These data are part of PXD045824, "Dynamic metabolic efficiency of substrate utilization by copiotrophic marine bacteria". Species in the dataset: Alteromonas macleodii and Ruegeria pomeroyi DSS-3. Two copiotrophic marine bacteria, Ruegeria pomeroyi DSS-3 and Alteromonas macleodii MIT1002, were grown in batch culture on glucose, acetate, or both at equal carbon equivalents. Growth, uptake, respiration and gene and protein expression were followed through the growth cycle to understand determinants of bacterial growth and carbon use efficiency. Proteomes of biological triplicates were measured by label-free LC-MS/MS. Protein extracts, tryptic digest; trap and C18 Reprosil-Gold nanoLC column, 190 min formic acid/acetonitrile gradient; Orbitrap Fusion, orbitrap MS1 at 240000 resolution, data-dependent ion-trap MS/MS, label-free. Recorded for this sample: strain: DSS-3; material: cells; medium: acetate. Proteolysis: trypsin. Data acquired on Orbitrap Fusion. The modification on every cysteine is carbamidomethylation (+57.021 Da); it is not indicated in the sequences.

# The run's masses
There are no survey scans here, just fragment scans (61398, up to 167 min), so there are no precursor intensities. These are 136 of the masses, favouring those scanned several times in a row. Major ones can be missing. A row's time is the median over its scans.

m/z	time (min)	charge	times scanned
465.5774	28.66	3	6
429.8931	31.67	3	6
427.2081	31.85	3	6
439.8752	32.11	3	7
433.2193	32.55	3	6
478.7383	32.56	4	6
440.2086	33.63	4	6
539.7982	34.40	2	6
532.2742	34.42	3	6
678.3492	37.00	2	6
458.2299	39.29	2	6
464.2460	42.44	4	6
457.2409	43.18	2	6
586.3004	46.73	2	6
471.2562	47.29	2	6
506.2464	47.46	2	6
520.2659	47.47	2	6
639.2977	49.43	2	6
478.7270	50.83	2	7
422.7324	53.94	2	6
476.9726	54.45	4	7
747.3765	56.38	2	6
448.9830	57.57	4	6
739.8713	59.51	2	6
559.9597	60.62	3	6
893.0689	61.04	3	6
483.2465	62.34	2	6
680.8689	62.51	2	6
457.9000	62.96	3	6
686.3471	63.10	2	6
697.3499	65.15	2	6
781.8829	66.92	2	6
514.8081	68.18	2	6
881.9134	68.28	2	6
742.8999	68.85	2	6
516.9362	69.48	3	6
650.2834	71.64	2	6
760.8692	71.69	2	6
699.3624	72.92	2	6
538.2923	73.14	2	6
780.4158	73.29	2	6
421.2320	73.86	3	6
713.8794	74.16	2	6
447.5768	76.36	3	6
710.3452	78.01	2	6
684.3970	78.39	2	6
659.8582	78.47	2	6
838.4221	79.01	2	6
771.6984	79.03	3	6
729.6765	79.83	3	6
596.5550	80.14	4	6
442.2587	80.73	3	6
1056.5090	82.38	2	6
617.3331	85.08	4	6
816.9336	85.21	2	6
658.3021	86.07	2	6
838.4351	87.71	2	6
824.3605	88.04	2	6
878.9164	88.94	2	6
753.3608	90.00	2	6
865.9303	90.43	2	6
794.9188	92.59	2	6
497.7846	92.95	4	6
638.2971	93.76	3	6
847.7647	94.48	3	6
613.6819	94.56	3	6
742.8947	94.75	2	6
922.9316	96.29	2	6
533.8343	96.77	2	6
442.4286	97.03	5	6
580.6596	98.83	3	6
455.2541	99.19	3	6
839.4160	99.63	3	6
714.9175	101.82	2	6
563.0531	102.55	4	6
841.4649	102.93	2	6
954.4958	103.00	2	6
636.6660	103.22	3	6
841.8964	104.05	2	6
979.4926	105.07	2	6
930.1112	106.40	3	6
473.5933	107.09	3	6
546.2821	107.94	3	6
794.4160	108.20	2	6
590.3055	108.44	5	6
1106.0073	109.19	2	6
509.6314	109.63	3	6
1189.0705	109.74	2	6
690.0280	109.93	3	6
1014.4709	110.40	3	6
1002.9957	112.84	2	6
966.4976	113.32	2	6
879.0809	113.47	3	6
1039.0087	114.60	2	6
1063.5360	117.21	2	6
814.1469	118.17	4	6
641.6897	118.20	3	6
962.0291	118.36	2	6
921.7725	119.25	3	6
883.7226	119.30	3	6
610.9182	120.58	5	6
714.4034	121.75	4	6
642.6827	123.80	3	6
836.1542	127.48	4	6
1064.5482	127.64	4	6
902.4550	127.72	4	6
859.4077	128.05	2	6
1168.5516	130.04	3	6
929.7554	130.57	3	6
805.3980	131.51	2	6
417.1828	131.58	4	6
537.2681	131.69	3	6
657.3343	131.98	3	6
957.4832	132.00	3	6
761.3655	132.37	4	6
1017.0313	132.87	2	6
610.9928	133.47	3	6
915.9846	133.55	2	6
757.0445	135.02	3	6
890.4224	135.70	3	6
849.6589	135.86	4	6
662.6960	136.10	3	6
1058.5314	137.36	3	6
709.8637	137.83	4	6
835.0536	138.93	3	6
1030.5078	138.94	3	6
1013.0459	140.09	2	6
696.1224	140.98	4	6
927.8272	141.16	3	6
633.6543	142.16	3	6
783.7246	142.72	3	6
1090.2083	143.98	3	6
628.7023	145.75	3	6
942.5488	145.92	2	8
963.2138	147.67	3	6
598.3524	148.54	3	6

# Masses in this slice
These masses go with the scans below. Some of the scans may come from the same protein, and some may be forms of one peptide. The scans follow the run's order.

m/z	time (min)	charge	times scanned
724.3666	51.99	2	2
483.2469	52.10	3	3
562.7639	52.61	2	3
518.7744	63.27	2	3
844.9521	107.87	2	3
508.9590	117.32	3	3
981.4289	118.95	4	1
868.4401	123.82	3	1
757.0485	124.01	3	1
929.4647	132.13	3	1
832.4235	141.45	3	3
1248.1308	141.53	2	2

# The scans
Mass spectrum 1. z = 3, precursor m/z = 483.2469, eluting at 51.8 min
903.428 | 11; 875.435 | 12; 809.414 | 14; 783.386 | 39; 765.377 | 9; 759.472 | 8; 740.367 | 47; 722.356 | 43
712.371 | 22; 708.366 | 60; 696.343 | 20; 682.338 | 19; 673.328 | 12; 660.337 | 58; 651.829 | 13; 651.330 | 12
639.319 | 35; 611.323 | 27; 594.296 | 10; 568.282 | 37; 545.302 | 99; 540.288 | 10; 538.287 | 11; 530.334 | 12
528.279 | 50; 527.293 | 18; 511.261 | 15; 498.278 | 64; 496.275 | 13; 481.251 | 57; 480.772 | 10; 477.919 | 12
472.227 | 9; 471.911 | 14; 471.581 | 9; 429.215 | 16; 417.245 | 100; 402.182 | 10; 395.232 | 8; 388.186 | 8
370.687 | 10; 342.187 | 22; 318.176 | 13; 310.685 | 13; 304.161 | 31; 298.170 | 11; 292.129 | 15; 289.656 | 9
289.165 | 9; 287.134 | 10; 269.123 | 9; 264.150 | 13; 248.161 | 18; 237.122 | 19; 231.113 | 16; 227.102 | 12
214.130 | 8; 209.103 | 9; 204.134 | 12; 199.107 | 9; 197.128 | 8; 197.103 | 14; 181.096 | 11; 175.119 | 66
Peaks accounted for: y1+ 175.119 | internal PE-CO 199.107 | internal GR 214.130 | internal PE 227.102 | y4-H2O++ 264.150 | y2-NH3+ 287.134 | internal YQ 292.129 | y2+ 304.161 | b4+ 342.187 | b8++ 370.687 | y3+ 417.245 | y4-H2O+ 527.293 | y4-NH3+ 528.279 | a6+ 540.288 | y4+ 545.302 | b6+ 568.282 | a7+ 611.323 | b7+ 639.319 | y11-H2O++ 651.330 | y11-NH3++ 651.829 | y11++ 660.337 | y5+ 708.366 | a8+ 712.371 | b8-H2O+ 722.356 | b8+ 740.367 | y6+ 809.414 | a9+ 875.435 | b9+ 903.428
Top candidate: GAGRPEATYQLER
Assignment confidence: 0.99
Also possible: none close
From: Carbon monoxide dehydrogenase, large subunit (coxL-1, Q5LT95)
Probably co-isolated: QVRNPATGETFTK, charge 3, m/z 483.59; its peaks: y2+ 248.161 | y4+ 496.275 | b4+ 498.278 | y6+ 682.338 | y7+ 783.386

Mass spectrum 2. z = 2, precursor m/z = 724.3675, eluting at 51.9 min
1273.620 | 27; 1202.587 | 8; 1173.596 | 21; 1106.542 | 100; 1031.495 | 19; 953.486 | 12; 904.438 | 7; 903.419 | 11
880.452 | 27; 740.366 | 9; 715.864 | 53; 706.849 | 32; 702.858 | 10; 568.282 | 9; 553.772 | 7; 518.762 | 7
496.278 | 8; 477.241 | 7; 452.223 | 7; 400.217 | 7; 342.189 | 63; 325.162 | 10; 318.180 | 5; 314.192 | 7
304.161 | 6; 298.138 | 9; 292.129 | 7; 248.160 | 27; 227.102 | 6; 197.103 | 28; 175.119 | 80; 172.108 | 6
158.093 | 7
The same neutral mass as scan 1, at another charge and at about the same time. The peaks in common include scan 1's b4+, b6+, b8+, b9+, y1+ and y2+.
Peaks accounted for: a3+ 158.093 | y1+ 175.119 | internal PE 227.102 | internal YQ 292.129 | internal PEA 298.138 | y2+ 304.161 | a4+ 314.192 | b4-NH3+ 325.162 | b4+ 342.189 | y3-NH3+ 400.217 | b9++ 452.223 | y9++ 553.772 | b6+ 568.282 | parent-NH3++ 715.864 | b8+ 740.366 | y7+ 880.452 | b9+ 903.419 | b10+ 1031.495 | y9+ 1106.542 | b12+ 1273.620
Top candidate: GAGRPEATYQLER
Assignment confidence: 0.99
Also possible: none close
From: Carbon monoxide dehydrogenase, large subunit (coxL-1, Q5LT95)

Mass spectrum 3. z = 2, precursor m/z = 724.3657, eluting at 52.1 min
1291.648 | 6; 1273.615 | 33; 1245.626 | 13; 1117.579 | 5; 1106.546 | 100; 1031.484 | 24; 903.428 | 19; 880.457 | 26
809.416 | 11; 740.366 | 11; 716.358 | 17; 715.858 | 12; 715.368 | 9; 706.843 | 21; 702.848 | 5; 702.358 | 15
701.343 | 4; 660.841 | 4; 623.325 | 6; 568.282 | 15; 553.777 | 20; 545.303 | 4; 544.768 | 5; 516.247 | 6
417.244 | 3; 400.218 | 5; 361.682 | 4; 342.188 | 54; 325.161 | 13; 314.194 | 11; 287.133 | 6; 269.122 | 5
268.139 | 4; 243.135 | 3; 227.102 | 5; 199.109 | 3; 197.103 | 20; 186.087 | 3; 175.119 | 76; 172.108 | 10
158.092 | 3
Same neutral mass as scan 1, in a different charge state and at about the same time. The peaks in common include scan 1's b4+, b6+, b8+, b9+, y1+, y3+, y4+ and y6+.
Peaks accounted for: a3+ 158.092 | y1+ 175.119 | b3+ 186.087 | internal PE-CO 199.109 | internal PE 227.102 | internal LE 243.135 | y2-NH3+ 287.133 | a4+ 314.194 | b4-NH3+ 325.161 | b4+ 342.188 | b8-H2O++ 361.682 | y3-NH3+ 400.218 | y3+ 417.244 | b10++ 516.247 | y9-H2O++ 544.768 | y4+ 545.303 | y9++ 553.777 | b6+ 568.282 | parent-H2O++ 715.368 | parent-NH3++ 715.858 | parent-NH3++ isotope 716.358 | b8+ 740.366 | y6+ 809.416 | y7+ 880.457 | b9+ 903.428 | b10+ 1031.484 | y9+ 1106.546 | y10-NH3+ 1245.626 | b12+ 1273.615
Top candidate: GAGRPEATYQLER
Assignment confidence: 0.99
Also possible: none close
From: Carbon monoxide dehydrogenase, large subunit (coxL-1, Q5LT95)

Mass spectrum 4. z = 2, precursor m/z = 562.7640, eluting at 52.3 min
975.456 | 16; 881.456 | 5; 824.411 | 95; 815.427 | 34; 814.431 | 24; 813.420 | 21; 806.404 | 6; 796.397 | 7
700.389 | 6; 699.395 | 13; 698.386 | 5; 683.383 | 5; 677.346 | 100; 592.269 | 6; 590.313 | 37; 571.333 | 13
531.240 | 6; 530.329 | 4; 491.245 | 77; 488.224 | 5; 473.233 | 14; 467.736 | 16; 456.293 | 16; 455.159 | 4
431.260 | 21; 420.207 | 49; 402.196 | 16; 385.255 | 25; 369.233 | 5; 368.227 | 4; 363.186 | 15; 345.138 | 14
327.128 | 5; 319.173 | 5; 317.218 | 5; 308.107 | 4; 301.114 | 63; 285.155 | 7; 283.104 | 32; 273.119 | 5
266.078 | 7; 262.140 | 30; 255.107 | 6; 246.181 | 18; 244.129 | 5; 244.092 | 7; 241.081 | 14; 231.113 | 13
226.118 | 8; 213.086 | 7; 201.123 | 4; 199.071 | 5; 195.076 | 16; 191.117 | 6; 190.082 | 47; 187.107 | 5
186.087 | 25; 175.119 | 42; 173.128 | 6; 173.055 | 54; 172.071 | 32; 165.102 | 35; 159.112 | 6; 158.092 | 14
Peaks accounted for: internal GQ-CO 158.092 | internal SV-CO 159.112 | b2+ 173.055 | internal GQ 186.087 | internal SV 187.107 | y2-H2O+ 244.129 | y2+ 262.140 | a3+ 273.119 | b3-H2O+ 283.104 | b3+ 301.114 | internal AGTD 345.138 | y3+ 363.186 | y4-H2O+ 402.196 | y4+ 420.207 | y9-H2O++ 467.736 | y5-H2O+ 473.233 | y5+ 491.245 | y6+ 590.313 | y7+ 677.346 | y8-H2O+ 806.404 | y8+ 824.411
Top candidate: DGQFSVAGTDK
Assignment confidence: 0.99
Also possible: none close
From: Carbon monoxide dehydrogenase, large subunit (coxL-1, Q5LT95)

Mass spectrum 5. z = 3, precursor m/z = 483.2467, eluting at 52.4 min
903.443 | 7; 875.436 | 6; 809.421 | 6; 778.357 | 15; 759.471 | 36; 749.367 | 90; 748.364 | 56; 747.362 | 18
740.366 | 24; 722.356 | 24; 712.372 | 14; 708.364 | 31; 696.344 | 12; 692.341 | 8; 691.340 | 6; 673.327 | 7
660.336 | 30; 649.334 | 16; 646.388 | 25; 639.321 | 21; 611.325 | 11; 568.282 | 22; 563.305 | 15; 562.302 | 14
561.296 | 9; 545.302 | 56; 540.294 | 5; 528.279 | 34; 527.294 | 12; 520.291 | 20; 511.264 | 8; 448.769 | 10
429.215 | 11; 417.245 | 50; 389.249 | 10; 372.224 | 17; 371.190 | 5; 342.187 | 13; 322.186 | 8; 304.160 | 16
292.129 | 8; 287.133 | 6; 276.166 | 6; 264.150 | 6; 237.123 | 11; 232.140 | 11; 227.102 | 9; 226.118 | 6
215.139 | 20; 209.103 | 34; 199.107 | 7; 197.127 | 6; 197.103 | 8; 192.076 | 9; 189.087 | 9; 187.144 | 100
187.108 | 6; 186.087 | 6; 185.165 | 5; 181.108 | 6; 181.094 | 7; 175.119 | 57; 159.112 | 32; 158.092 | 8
The same precursor as scan 1. Shared peaks include scan 1's b8+, y1+, y2+, y3+, y4+, y5+, y6+ and y11++.
Peaks accounted for: a3+ 158.092 | y1+ 175.119 | b3+ 186.087 | y4-H2O++ 264.150 | y2-NH3+ 287.133 | y2+ 304.160 | b4+ 342.187 | internal QLE 371.190 | y3+ 417.245 | y4-H2O+ 527.294 | y4-NH3+ 528.279 | y4+ 545.302 | b6+ 568.282 | a7+ 611.325 | b7+ 639.321 | y11++ 660.336 | y5-NH3+ 691.340 | y5+ 708.364 | a8+ 712.372 | b8-H2O+ 722.356 | b8+ 740.366 | y6+ 809.421
Top candidate: GAGRPEATYQLER
Assignment confidence: 0.99
Also possible: none close
From: Carbon monoxide dehydrogenase, large subunit (coxL-1, Q5LT95)

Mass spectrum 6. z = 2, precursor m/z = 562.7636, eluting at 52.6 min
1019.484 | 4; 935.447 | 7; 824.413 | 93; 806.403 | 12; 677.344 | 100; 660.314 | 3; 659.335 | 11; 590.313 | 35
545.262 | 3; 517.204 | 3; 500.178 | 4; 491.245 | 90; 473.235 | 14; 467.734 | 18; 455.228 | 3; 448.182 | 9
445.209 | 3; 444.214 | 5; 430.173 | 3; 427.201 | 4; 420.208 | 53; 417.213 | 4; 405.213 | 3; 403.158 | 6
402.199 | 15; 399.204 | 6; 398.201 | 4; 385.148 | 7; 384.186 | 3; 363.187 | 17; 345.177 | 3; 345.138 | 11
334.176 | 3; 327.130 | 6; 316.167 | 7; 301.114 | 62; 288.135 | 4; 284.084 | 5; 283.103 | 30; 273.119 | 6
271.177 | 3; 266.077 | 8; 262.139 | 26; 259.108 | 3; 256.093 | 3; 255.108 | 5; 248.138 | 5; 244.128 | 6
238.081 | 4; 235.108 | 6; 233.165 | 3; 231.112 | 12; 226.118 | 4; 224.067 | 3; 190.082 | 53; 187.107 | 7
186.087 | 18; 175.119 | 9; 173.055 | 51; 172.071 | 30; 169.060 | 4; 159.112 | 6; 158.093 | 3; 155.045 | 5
Same precursor as scan 4 and at about the same time. Shared peaks include that scan's b3+, y2+, y3+, y4+, y5+, y6+, y7+ and y8+.
Peaks accounted for: b2-H2O+ 155.045 | internal GQ-CO 158.093 | internal SV-CO 159.112 | b2+ 173.055 | internal GQ 186.087 | internal SV 187.107 | internal FS 235.108 | y2-H2O+ 244.128 | y2+ 262.139 | a3+ 273.119 | b3-H2O+ 283.103 | b3-NH3+ 284.084 | b3+ 301.114 | internal FSV-H2O 316.167 | internal FSV 334.176 | internal AGTD 345.138 | y3-H2O+ 345.177 | y3+ 363.187 | y4-H2O+ 402.199 | internal FSVA 405.213 | y4+ 420.208 | b4-H2O+ 430.173 | b4+ 448.182 | y9-H2O++ 467.734 | y5-H2O+ 473.235 | y5+ 491.245 | b5-H2O+ 517.204 | y6+ 590.313 | y7-H2O+ 659.335 | y7-NH3+ 660.314 | y7+ 677.344 | y8-H2O+ 806.403 | y8+ 824.413 | y9-NH3+ 935.447
Top candidate: DGQFSVAGTDK
Assignment confidence: 0.99
Also possible: none close
From: Carbon monoxide dehydrogenase, large subunit (coxL-1, Q5LT95)

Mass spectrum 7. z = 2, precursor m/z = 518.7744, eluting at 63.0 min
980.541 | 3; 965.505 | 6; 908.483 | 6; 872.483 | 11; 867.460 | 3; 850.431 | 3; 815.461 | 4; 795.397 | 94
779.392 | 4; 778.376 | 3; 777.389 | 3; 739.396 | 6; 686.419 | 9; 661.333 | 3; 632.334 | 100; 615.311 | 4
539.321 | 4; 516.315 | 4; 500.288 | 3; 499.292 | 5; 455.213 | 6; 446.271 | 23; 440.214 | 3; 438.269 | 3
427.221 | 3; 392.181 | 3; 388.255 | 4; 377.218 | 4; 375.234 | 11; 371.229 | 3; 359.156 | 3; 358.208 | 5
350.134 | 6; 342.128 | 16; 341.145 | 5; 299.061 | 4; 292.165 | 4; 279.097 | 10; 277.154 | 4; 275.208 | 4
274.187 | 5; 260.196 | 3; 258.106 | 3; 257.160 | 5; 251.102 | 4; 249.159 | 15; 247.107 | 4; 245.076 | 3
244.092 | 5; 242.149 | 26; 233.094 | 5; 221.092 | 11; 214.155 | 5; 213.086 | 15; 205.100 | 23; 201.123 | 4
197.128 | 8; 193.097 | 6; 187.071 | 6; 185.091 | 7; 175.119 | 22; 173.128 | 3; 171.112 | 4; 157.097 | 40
Peaks accounted for: internal GL 171.112 | internal TV-CO 173.128 | y1+ 175.119 | internal DA 187.071 | internal TV 201.123 | a3+ 214.155 | b3+ 242.149 | internal LY-CO 249.159 | internal YD-CO 251.102 | y2-NH3+ 257.160 | internal DAA 258.106 | y2+ 274.187 | internal LY 277.154 | internal YD 279.097 | internal YDA 350.134 | y3-NH3+ 358.208 | internal DAAT 359.156 | y3+ 375.234 | internal LYD 392.181 | y4+ 446.271 | y5-H2O+ 499.292 | y6-NH3+ 615.311 | y6+ 632.334 | y7-H2O+ 777.389 | y7-NH3+ 778.376 | y7+ 795.397 | y8+ 908.483 | y9+ 965.505
Top candidate: AGLYDAATVR
Assignment confidence: 0.99
Also possible: none close
From: Carbon monoxide dehydrogenase, large subunit (coxL-1, Q5LT95)

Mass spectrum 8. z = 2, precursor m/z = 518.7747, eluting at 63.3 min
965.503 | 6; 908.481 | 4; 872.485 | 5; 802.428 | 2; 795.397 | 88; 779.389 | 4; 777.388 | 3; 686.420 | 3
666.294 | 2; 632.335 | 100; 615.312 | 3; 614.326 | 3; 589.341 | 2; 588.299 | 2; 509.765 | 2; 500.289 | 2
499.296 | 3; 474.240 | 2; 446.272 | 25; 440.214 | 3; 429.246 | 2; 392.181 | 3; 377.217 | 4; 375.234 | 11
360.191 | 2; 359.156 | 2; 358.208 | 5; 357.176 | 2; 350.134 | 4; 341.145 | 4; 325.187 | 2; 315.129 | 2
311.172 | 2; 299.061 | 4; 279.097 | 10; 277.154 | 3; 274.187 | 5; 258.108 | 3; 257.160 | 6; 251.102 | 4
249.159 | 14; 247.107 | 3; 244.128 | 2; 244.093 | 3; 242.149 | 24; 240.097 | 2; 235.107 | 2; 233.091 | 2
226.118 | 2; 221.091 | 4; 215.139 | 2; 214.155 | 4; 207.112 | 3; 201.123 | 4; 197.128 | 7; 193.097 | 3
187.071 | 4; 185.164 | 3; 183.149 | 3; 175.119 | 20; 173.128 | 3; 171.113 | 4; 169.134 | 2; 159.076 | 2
Same precursor as scan 7 and at about the same time. Recurring here: scan 7's y1+, y2+, y3+, y4+, y6+, y7+, y8+ and y9+.
Peaks accounted for: internal DA-CO 159.076 | internal GL 171.113 | internal TV-CO 173.128 | y1+ 175.119 | internal DA 187.071 | internal TV 201.123 | a3+ 214.155 | internal AAT-H2O 226.118 | b3+ 242.149 | internal AAT 244.128 | internal LY-CO 249.159 | internal YD-CO 251.102 | y2-NH3+ 257.160 | internal DAA 258.108 | y2+ 274.187 | internal LY 277.154 | internal YD 279.097 | internal YDA 350.134 | y3-NH3+ 358.208 | internal DAAT 359.156 | y3+ 375.234 | internal LYD 392.181 | y4-NH3+ 429.246 | y4+ 446.272 | y5-H2O+ 499.296 | parent-H2O++ 509.765 | y6-H2O+ 614.326 | y6-NH3+ 615.312 | y6+ 632.335 | y7-H2O+ 777.388 | y7+ 795.397 | y8+ 908.481 | y9+ 965.503
Top candidate: AGLYDAATVR
Assignment confidence: 0.99
Also possible: none close
From: Carbon monoxide dehydrogenase, large subunit (coxL-1, Q5LT95)

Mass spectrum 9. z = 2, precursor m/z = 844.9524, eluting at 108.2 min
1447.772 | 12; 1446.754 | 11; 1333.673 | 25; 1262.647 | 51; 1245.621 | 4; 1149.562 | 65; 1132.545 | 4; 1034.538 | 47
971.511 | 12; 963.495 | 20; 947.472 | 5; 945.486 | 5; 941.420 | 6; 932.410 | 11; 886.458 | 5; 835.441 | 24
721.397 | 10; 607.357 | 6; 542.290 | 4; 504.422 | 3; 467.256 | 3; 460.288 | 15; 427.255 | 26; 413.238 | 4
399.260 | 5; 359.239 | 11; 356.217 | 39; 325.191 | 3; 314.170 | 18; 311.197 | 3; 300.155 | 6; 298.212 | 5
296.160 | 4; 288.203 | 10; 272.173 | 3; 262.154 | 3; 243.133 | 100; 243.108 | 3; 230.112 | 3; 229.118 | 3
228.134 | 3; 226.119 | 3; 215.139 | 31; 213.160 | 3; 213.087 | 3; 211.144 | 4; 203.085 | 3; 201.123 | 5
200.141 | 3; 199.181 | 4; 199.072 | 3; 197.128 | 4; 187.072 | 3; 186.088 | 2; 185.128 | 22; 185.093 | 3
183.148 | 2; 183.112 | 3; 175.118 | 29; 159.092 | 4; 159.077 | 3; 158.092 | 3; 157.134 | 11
Peaks accounted for: internal LA-CO 157.134 | y1-NH3+ 158.092 | internal DA-CO 159.077 | y1+ 175.118 | internal LA 185.128 | internal DA 187.072 | internal LD-CO 201.123 | a2+ 215.139 | internal LD 229.118 | internal QN 243.108 | b2+ 243.133 | y2+ 288.203 | internal ELA-H2O 296.160 | internal LAL 298.212 | internal ALD 300.155 | internal ELA 314.170 | b3+ 356.217 | y3+ 359.239 | a4+ 399.260 | internal LALD 413.238 | b4+ 427.255 | y4+ 460.288 | y5+ 607.357 | y6+ 721.397 | y7+ 835.441 | y8-H2O+ 945.486 | y8+ 963.495 | y9+ 1034.538 | y10-NH3+ 1132.545 | y10+ 1149.562 | y11-NH3+ 1245.621 | y11+ 1262.647 | y12+ 1333.673 | y13+ 1446.754
Top candidate: IELALDAQNNFTALR
Assignment confidence: 0.99
Also possible: none close
From: Carbon monoxide dehydrogenase, large subunit (coxL-1, Q5LT95)

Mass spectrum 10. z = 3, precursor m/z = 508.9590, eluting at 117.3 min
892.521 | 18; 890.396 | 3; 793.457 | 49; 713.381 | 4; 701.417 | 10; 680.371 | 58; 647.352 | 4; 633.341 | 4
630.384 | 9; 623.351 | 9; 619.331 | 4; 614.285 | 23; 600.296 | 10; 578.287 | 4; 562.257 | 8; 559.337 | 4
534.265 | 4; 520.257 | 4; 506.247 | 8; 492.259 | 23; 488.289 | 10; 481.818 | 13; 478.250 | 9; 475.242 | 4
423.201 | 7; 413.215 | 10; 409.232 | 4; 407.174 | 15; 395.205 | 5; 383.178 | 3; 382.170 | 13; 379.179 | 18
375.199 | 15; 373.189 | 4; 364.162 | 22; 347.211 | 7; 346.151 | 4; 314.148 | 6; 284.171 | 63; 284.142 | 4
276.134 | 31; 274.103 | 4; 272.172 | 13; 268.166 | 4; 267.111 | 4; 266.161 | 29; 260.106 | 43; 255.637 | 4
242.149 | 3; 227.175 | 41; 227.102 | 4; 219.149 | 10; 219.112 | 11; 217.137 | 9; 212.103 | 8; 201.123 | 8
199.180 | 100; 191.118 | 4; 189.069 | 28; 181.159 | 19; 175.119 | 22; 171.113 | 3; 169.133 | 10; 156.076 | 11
Peaks accounted for: internal LG 171.113 | internal MG 189.069 | internal AF-CO 191.118 | a2+ 199.180 | internal AF 219.112 | internal PE 227.102 | b2+ 227.175 | y4++ 255.637 | internal MGA 260.106 | y2-H2O+ 266.161 | internal GIP 268.166 | internal GAF 276.134 | y2+ 284.171 | internal PEH-H2O 346.151 | internal PEH 364.162 | internal LMGA 373.189 | internal GAFV 375.199 | y3-H2O+ 395.205 | internal MGAF 407.174 | y3+ 413.215 | y4-H2O+ 492.259 | y5+ 623.351 | b6+ 633.341 | y6+ 680.371 | y7+ 793.457 | y8+ 892.521
Top candidate: LLMGAFVLGIPEHK
Assignment confidence: 0.99
Also possible: none close
From: Carbon monoxide dehydrogenase, large subunit (coxL-1, Q5LT95)

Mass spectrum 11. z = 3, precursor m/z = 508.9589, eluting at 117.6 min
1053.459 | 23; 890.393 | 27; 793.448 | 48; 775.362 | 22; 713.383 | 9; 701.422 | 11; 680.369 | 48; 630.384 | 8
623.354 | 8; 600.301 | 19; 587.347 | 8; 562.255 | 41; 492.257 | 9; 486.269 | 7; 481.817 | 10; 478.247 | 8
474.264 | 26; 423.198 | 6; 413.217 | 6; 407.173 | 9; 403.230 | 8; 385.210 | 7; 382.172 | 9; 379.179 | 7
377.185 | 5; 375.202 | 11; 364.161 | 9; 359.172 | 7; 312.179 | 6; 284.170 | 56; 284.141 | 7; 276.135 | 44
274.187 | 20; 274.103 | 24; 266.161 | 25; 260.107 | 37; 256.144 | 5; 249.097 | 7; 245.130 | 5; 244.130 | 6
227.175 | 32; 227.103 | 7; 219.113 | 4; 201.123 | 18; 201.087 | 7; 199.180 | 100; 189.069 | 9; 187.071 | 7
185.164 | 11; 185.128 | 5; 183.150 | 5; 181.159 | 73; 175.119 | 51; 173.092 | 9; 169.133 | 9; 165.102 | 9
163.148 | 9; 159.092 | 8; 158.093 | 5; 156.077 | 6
Same precursor as scan 10 and at about the same time. The peaks in common include scan 10's b2+, y2+, y3+, y5+, y6+ and y7+.
Peaks accounted for: a2+ 199.180 | b2+ 227.175 | internal MGA 260.107 | y2-H2O+ 266.161 | internal GAF 276.135 | y2+ 284.170 | y5++ 312.179 | internal PEH 364.161 | internal GAFV 375.202 | internal MGAF 407.173 | y3+ 413.217 | b5+ 486.269 | y4-H2O+ 492.257 | y5+ 623.354 | y6+ 680.369 | y7+ 793.448
Top candidate: LLMGAFVLGIPEHK
Assignment confidence: 0.99
Also possible: none close
From: Carbon monoxide dehydrogenase, large subunit (coxL-1, Q5LT95)

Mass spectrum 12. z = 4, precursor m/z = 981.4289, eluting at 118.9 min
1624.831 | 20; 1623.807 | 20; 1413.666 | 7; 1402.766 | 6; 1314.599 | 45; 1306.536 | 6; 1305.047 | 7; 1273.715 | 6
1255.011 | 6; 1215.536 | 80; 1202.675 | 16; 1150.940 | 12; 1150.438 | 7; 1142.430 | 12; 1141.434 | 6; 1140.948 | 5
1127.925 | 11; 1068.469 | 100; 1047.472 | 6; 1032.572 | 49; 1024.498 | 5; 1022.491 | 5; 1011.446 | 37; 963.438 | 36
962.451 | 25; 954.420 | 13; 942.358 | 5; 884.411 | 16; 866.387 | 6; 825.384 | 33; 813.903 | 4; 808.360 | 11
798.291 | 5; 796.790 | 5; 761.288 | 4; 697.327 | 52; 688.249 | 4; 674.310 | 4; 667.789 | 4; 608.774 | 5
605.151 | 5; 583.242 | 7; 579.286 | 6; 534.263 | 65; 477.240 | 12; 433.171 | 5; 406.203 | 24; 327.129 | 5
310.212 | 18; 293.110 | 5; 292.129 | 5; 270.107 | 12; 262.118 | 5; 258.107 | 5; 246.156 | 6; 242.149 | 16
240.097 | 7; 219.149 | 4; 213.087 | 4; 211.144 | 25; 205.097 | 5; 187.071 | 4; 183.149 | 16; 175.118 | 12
Peaks accounted for: none
Top candidate: no confident match

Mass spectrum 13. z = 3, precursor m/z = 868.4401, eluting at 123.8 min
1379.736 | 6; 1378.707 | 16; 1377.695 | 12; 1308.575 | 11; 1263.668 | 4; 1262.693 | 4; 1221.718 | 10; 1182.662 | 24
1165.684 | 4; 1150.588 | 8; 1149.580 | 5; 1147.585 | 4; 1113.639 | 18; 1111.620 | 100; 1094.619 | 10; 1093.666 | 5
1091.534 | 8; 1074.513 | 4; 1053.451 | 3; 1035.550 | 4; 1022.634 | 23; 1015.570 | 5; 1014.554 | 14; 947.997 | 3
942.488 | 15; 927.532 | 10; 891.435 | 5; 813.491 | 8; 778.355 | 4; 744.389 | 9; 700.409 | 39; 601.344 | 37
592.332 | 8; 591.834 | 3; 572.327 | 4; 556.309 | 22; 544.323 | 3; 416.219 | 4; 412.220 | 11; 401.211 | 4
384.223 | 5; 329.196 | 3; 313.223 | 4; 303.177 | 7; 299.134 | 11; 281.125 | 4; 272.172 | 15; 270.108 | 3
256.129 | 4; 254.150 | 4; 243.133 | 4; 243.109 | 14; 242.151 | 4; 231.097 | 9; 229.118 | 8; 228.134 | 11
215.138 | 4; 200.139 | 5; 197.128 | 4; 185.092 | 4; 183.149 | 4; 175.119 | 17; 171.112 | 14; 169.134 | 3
Peaks accounted for: b2+ 171.112 | y1+ 175.119 | internal PS 185.092 | a3+ 200.139 | internal IE-CO 215.138 | b3+ 228.134 | internal QL 242.151 | internal IE 243.133 | internal APS 256.129 | internal PSN-H2O 281.125 | internal PSN 299.134 | y3+ 303.177 | internal NLVG 384.223 | internal PSNL 412.220 | y5+ 544.323 | y11++ 556.309 | y12++ 591.834 | y6+ 601.344 | y7+ 700.409 | b7+ 778.355 | y8+ 813.491 | b8+ 891.435 | y9+ 927.532 | y10+ 1014.554 | b10+ 1091.534 | y11+ 1111.620 | y12+ 1182.662 | b12+ 1308.575
Top candidate: GLGINCYIEACGIAPSNLVGQLGAR
Assignment confidence: 0.99
Also possible: none close
From: Carbon monoxide dehydrogenase, large subunit (coxL-1, Q5LT95)

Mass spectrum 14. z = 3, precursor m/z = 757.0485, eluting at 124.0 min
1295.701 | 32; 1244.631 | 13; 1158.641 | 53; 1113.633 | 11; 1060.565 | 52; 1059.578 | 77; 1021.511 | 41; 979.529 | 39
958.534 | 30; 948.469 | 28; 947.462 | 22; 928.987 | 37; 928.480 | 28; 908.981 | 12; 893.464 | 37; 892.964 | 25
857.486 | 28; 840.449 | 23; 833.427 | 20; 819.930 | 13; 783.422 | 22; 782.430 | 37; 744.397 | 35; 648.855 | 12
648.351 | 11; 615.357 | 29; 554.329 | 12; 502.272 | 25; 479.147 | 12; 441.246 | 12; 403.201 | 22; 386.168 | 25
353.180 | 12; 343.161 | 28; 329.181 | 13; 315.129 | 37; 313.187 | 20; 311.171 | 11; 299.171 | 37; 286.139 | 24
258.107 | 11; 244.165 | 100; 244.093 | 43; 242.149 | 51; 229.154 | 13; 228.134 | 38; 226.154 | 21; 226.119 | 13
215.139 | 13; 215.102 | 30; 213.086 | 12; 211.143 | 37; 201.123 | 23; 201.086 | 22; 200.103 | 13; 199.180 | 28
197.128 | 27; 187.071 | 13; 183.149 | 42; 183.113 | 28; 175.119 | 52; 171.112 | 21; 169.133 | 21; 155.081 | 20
Peaks accounted for: y1+ 175.119 | b3+ 228.134 | internal DAA 258.107 | internal AVD 286.139 | b4+ 343.161 | y3+ 403.201 | internal LVNN 441.246 | y4+ 502.272 | y5+ 615.357 | y11++ 648.351 | y11++ isotope 648.855 | y6+ 744.397 | y7-NH3+ 840.449 | y7+ 857.486 | y16++ 892.964 | y16++ isotope 893.464 | y17++ 928.480 | y17++ isotope 928.987 | y8+ 958.534 | y19++ 1021.511 | y9+ 1059.578 | y10+ 1158.641 | y11+ 1295.701
Top candidate: GAVDAAFAEAAHVTTLELVNNR
Assignment confidence: 0.90
Also possible: none close
From: Carbon monoxide dehydrogenase, large subunit (coxL-1, Q5LT95)

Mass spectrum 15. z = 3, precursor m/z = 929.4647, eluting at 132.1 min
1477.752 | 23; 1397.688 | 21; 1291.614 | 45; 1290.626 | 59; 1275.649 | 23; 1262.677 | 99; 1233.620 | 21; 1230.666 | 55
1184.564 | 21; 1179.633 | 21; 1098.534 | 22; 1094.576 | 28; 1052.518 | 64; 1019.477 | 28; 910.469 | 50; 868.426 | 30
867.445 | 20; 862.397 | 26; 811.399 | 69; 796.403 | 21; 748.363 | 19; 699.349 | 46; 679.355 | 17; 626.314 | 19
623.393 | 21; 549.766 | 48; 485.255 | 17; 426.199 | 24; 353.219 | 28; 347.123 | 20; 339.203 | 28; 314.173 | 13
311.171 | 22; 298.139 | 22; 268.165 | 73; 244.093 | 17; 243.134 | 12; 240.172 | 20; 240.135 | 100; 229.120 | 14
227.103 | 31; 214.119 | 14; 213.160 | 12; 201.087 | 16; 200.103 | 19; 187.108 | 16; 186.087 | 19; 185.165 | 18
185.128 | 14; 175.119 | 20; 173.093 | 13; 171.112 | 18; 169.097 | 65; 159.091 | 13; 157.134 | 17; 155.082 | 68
Peaks accounted for: none
Top candidate: none found
Seems to contain ions of: APAAADWIAGQMPGLAPAAIVNATSFSGK, charge 3, m/z 928.48; its peaks: b2+ 169.097 | b3+ 240.135 | b4+ 311.171 | y6+ 626.314 | b8+ 796.403 | y8+ 811.399 | y9+ 910.469 | b11+ 1052.518 | y13+ 1262.677

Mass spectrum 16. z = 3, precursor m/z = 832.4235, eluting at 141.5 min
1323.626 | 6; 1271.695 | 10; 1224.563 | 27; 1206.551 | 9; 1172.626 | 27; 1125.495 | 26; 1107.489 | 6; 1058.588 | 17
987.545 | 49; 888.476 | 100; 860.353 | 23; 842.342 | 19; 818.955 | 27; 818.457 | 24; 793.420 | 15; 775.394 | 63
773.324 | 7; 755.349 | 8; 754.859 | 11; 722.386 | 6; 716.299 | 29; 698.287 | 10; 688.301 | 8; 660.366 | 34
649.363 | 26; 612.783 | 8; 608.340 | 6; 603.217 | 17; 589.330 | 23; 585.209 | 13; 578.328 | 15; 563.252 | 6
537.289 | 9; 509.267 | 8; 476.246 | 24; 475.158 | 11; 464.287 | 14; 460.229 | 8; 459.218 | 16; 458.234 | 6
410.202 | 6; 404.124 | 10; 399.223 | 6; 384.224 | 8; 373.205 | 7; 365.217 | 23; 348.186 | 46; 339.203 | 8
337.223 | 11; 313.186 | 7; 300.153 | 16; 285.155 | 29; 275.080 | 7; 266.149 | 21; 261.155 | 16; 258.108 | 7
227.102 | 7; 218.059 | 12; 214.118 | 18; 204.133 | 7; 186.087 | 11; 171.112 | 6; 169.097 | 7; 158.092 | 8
Peaks accounted for: internal NA-CO 158.092 | internal PA 169.097 | internal IG 171.112 | internal NA 186.087 | y2+ 204.133 | internal VN 214.118 | b2+ 218.059 | internal GEA 258.108 | y3+ 261.155 | internal PPA 266.149 | b3+ 275.080 | internal VNA 285.155 | internal IDA 300.153 | internal VVN 313.186 | y4+ 348.186 | internal PPAV 365.217 | internal AVVN 384.224 | internal AVID 399.223 | b4+ 404.124 | y5-H2O+ 458.234 | y5-NH3+ 459.218 | internal PPAVV 464.287 | b5+ 475.158 | y5+ 476.246 | internal PPAVVN 578.328 | b7-H2O+ 585.209 | y6+ 589.330 | b7+ 603.217 | y7+ 660.366 | b8-H2O+ 698.287 | b8+ 716.299 | b9+ 773.324 | y8+ 775.394 | y17++ 818.457 | y17++ isotope 818.955 | b10-H2O+ 842.342 | b10+ 860.353 | y9+ 888.476 | y10+ 987.545 | y11+ 1058.588 | b13-H2O+ 1107.489 | b13+ 1125.495 | y12+ 1172.626 | b14-H2O+ 1206.551 | b14+ 1224.563 | y13+ 1271.695 | b15+ 1323.626
Top candidate: GCGEAGAIGSPPAVVNAVIDALQSGGK
Assignment confidence: 0.99
Also possible: none close
From: Carbon monoxide dehydrogenase, large subunit (coxL-1, Q5LT95)

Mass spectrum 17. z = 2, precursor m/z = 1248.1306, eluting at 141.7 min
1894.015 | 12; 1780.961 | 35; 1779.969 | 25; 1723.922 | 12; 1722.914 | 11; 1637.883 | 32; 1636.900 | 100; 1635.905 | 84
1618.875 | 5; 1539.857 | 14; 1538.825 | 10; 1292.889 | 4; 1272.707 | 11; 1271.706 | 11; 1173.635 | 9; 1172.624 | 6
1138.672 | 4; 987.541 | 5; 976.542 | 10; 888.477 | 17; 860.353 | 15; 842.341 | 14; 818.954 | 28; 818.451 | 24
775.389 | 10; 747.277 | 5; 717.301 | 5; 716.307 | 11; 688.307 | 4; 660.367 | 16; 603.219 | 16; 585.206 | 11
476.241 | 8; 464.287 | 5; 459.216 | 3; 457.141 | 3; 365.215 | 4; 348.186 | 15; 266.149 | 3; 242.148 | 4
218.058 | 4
The same neutral mass as scan 16, at another charge and at about the same time. Recurring here: scan 16's y5+, y7+, y8+, y9+, y10+, y12+, y13+ and y17++.
Peaks accounted for: b2+ 218.058 | internal LQ 242.148 | internal PPA 266.149 | y4+ 348.186 | internal PPAV 365.215 | y5-NH3+ 459.216 | internal PPAVV 464.287 | y5+ 476.241 | b7-H2O+ 585.206 | b7+ 603.219 | y7+ 660.367 | a8+ 688.307 | b8+ 716.307 | y8+ 775.389 | y17++ 818.451 | y17++ isotope 818.954 | b10-H2O+ 842.341 | b10+ 860.353 | y9+ 888.477 | y10+ 987.541 | y12+ 1172.624 | y13+ 1271.706 | y13+ isotope 1272.707 | y16+ 1538.825 | y17-NH3+ 1618.875 | y17+ 1635.905 | y17+ isotope 1636.900 | y18+ 1722.914 | y18+ isotope 1723.922 | y19+ 1779.969 | y19+ isotope 1780.961
Top candidate: GCGEAGAIGSPPAVVNAVIDALQSGGK
Assignment confidence: 0.99
Also possible: none close
From: Carbon monoxide dehydrogenase, large subunit (coxL-1, Q5LT95)

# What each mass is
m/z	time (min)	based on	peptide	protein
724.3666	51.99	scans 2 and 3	GAGRPEATYQLER	coxL-1
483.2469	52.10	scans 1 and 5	GAGRPEATYQLER	coxL-1
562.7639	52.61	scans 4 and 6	DGQFSVAGTDK	coxL-1
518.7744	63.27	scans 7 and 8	AGLYDAATVR	coxL-1
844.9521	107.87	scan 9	IELALDAQNNFTALR	coxL-1
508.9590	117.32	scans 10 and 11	LLMGAFVLGIPEHK	coxL-1
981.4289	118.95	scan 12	unlabelled	-
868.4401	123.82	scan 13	GLGINCYIEACGIAPSNLVGQLGAR	coxL-1
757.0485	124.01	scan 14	GAVDAAFAEAAHVTTLELVNNR	coxL-1
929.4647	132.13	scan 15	unlabelled	-
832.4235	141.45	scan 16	GCGEAGAIGSPPAVVNAVIDALQSGGK	coxL-1
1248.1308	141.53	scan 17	GCGEAGAIGSPPAVVNAVIDALQSGGK	coxL-1

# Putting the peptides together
- Scans 1, 2, 3, 4, 5, 6, 7, 8, 9, 10, 11, 13, 14, 16 and 17: 8 peptides of Carbon monoxide dehydrogenase, large subunit (coxL-1, Q5LT95). These scans cover residues 175-196, 232-245, 304-318, 373-385, 456-490, 588-598 and 742-768 of its 788 residues.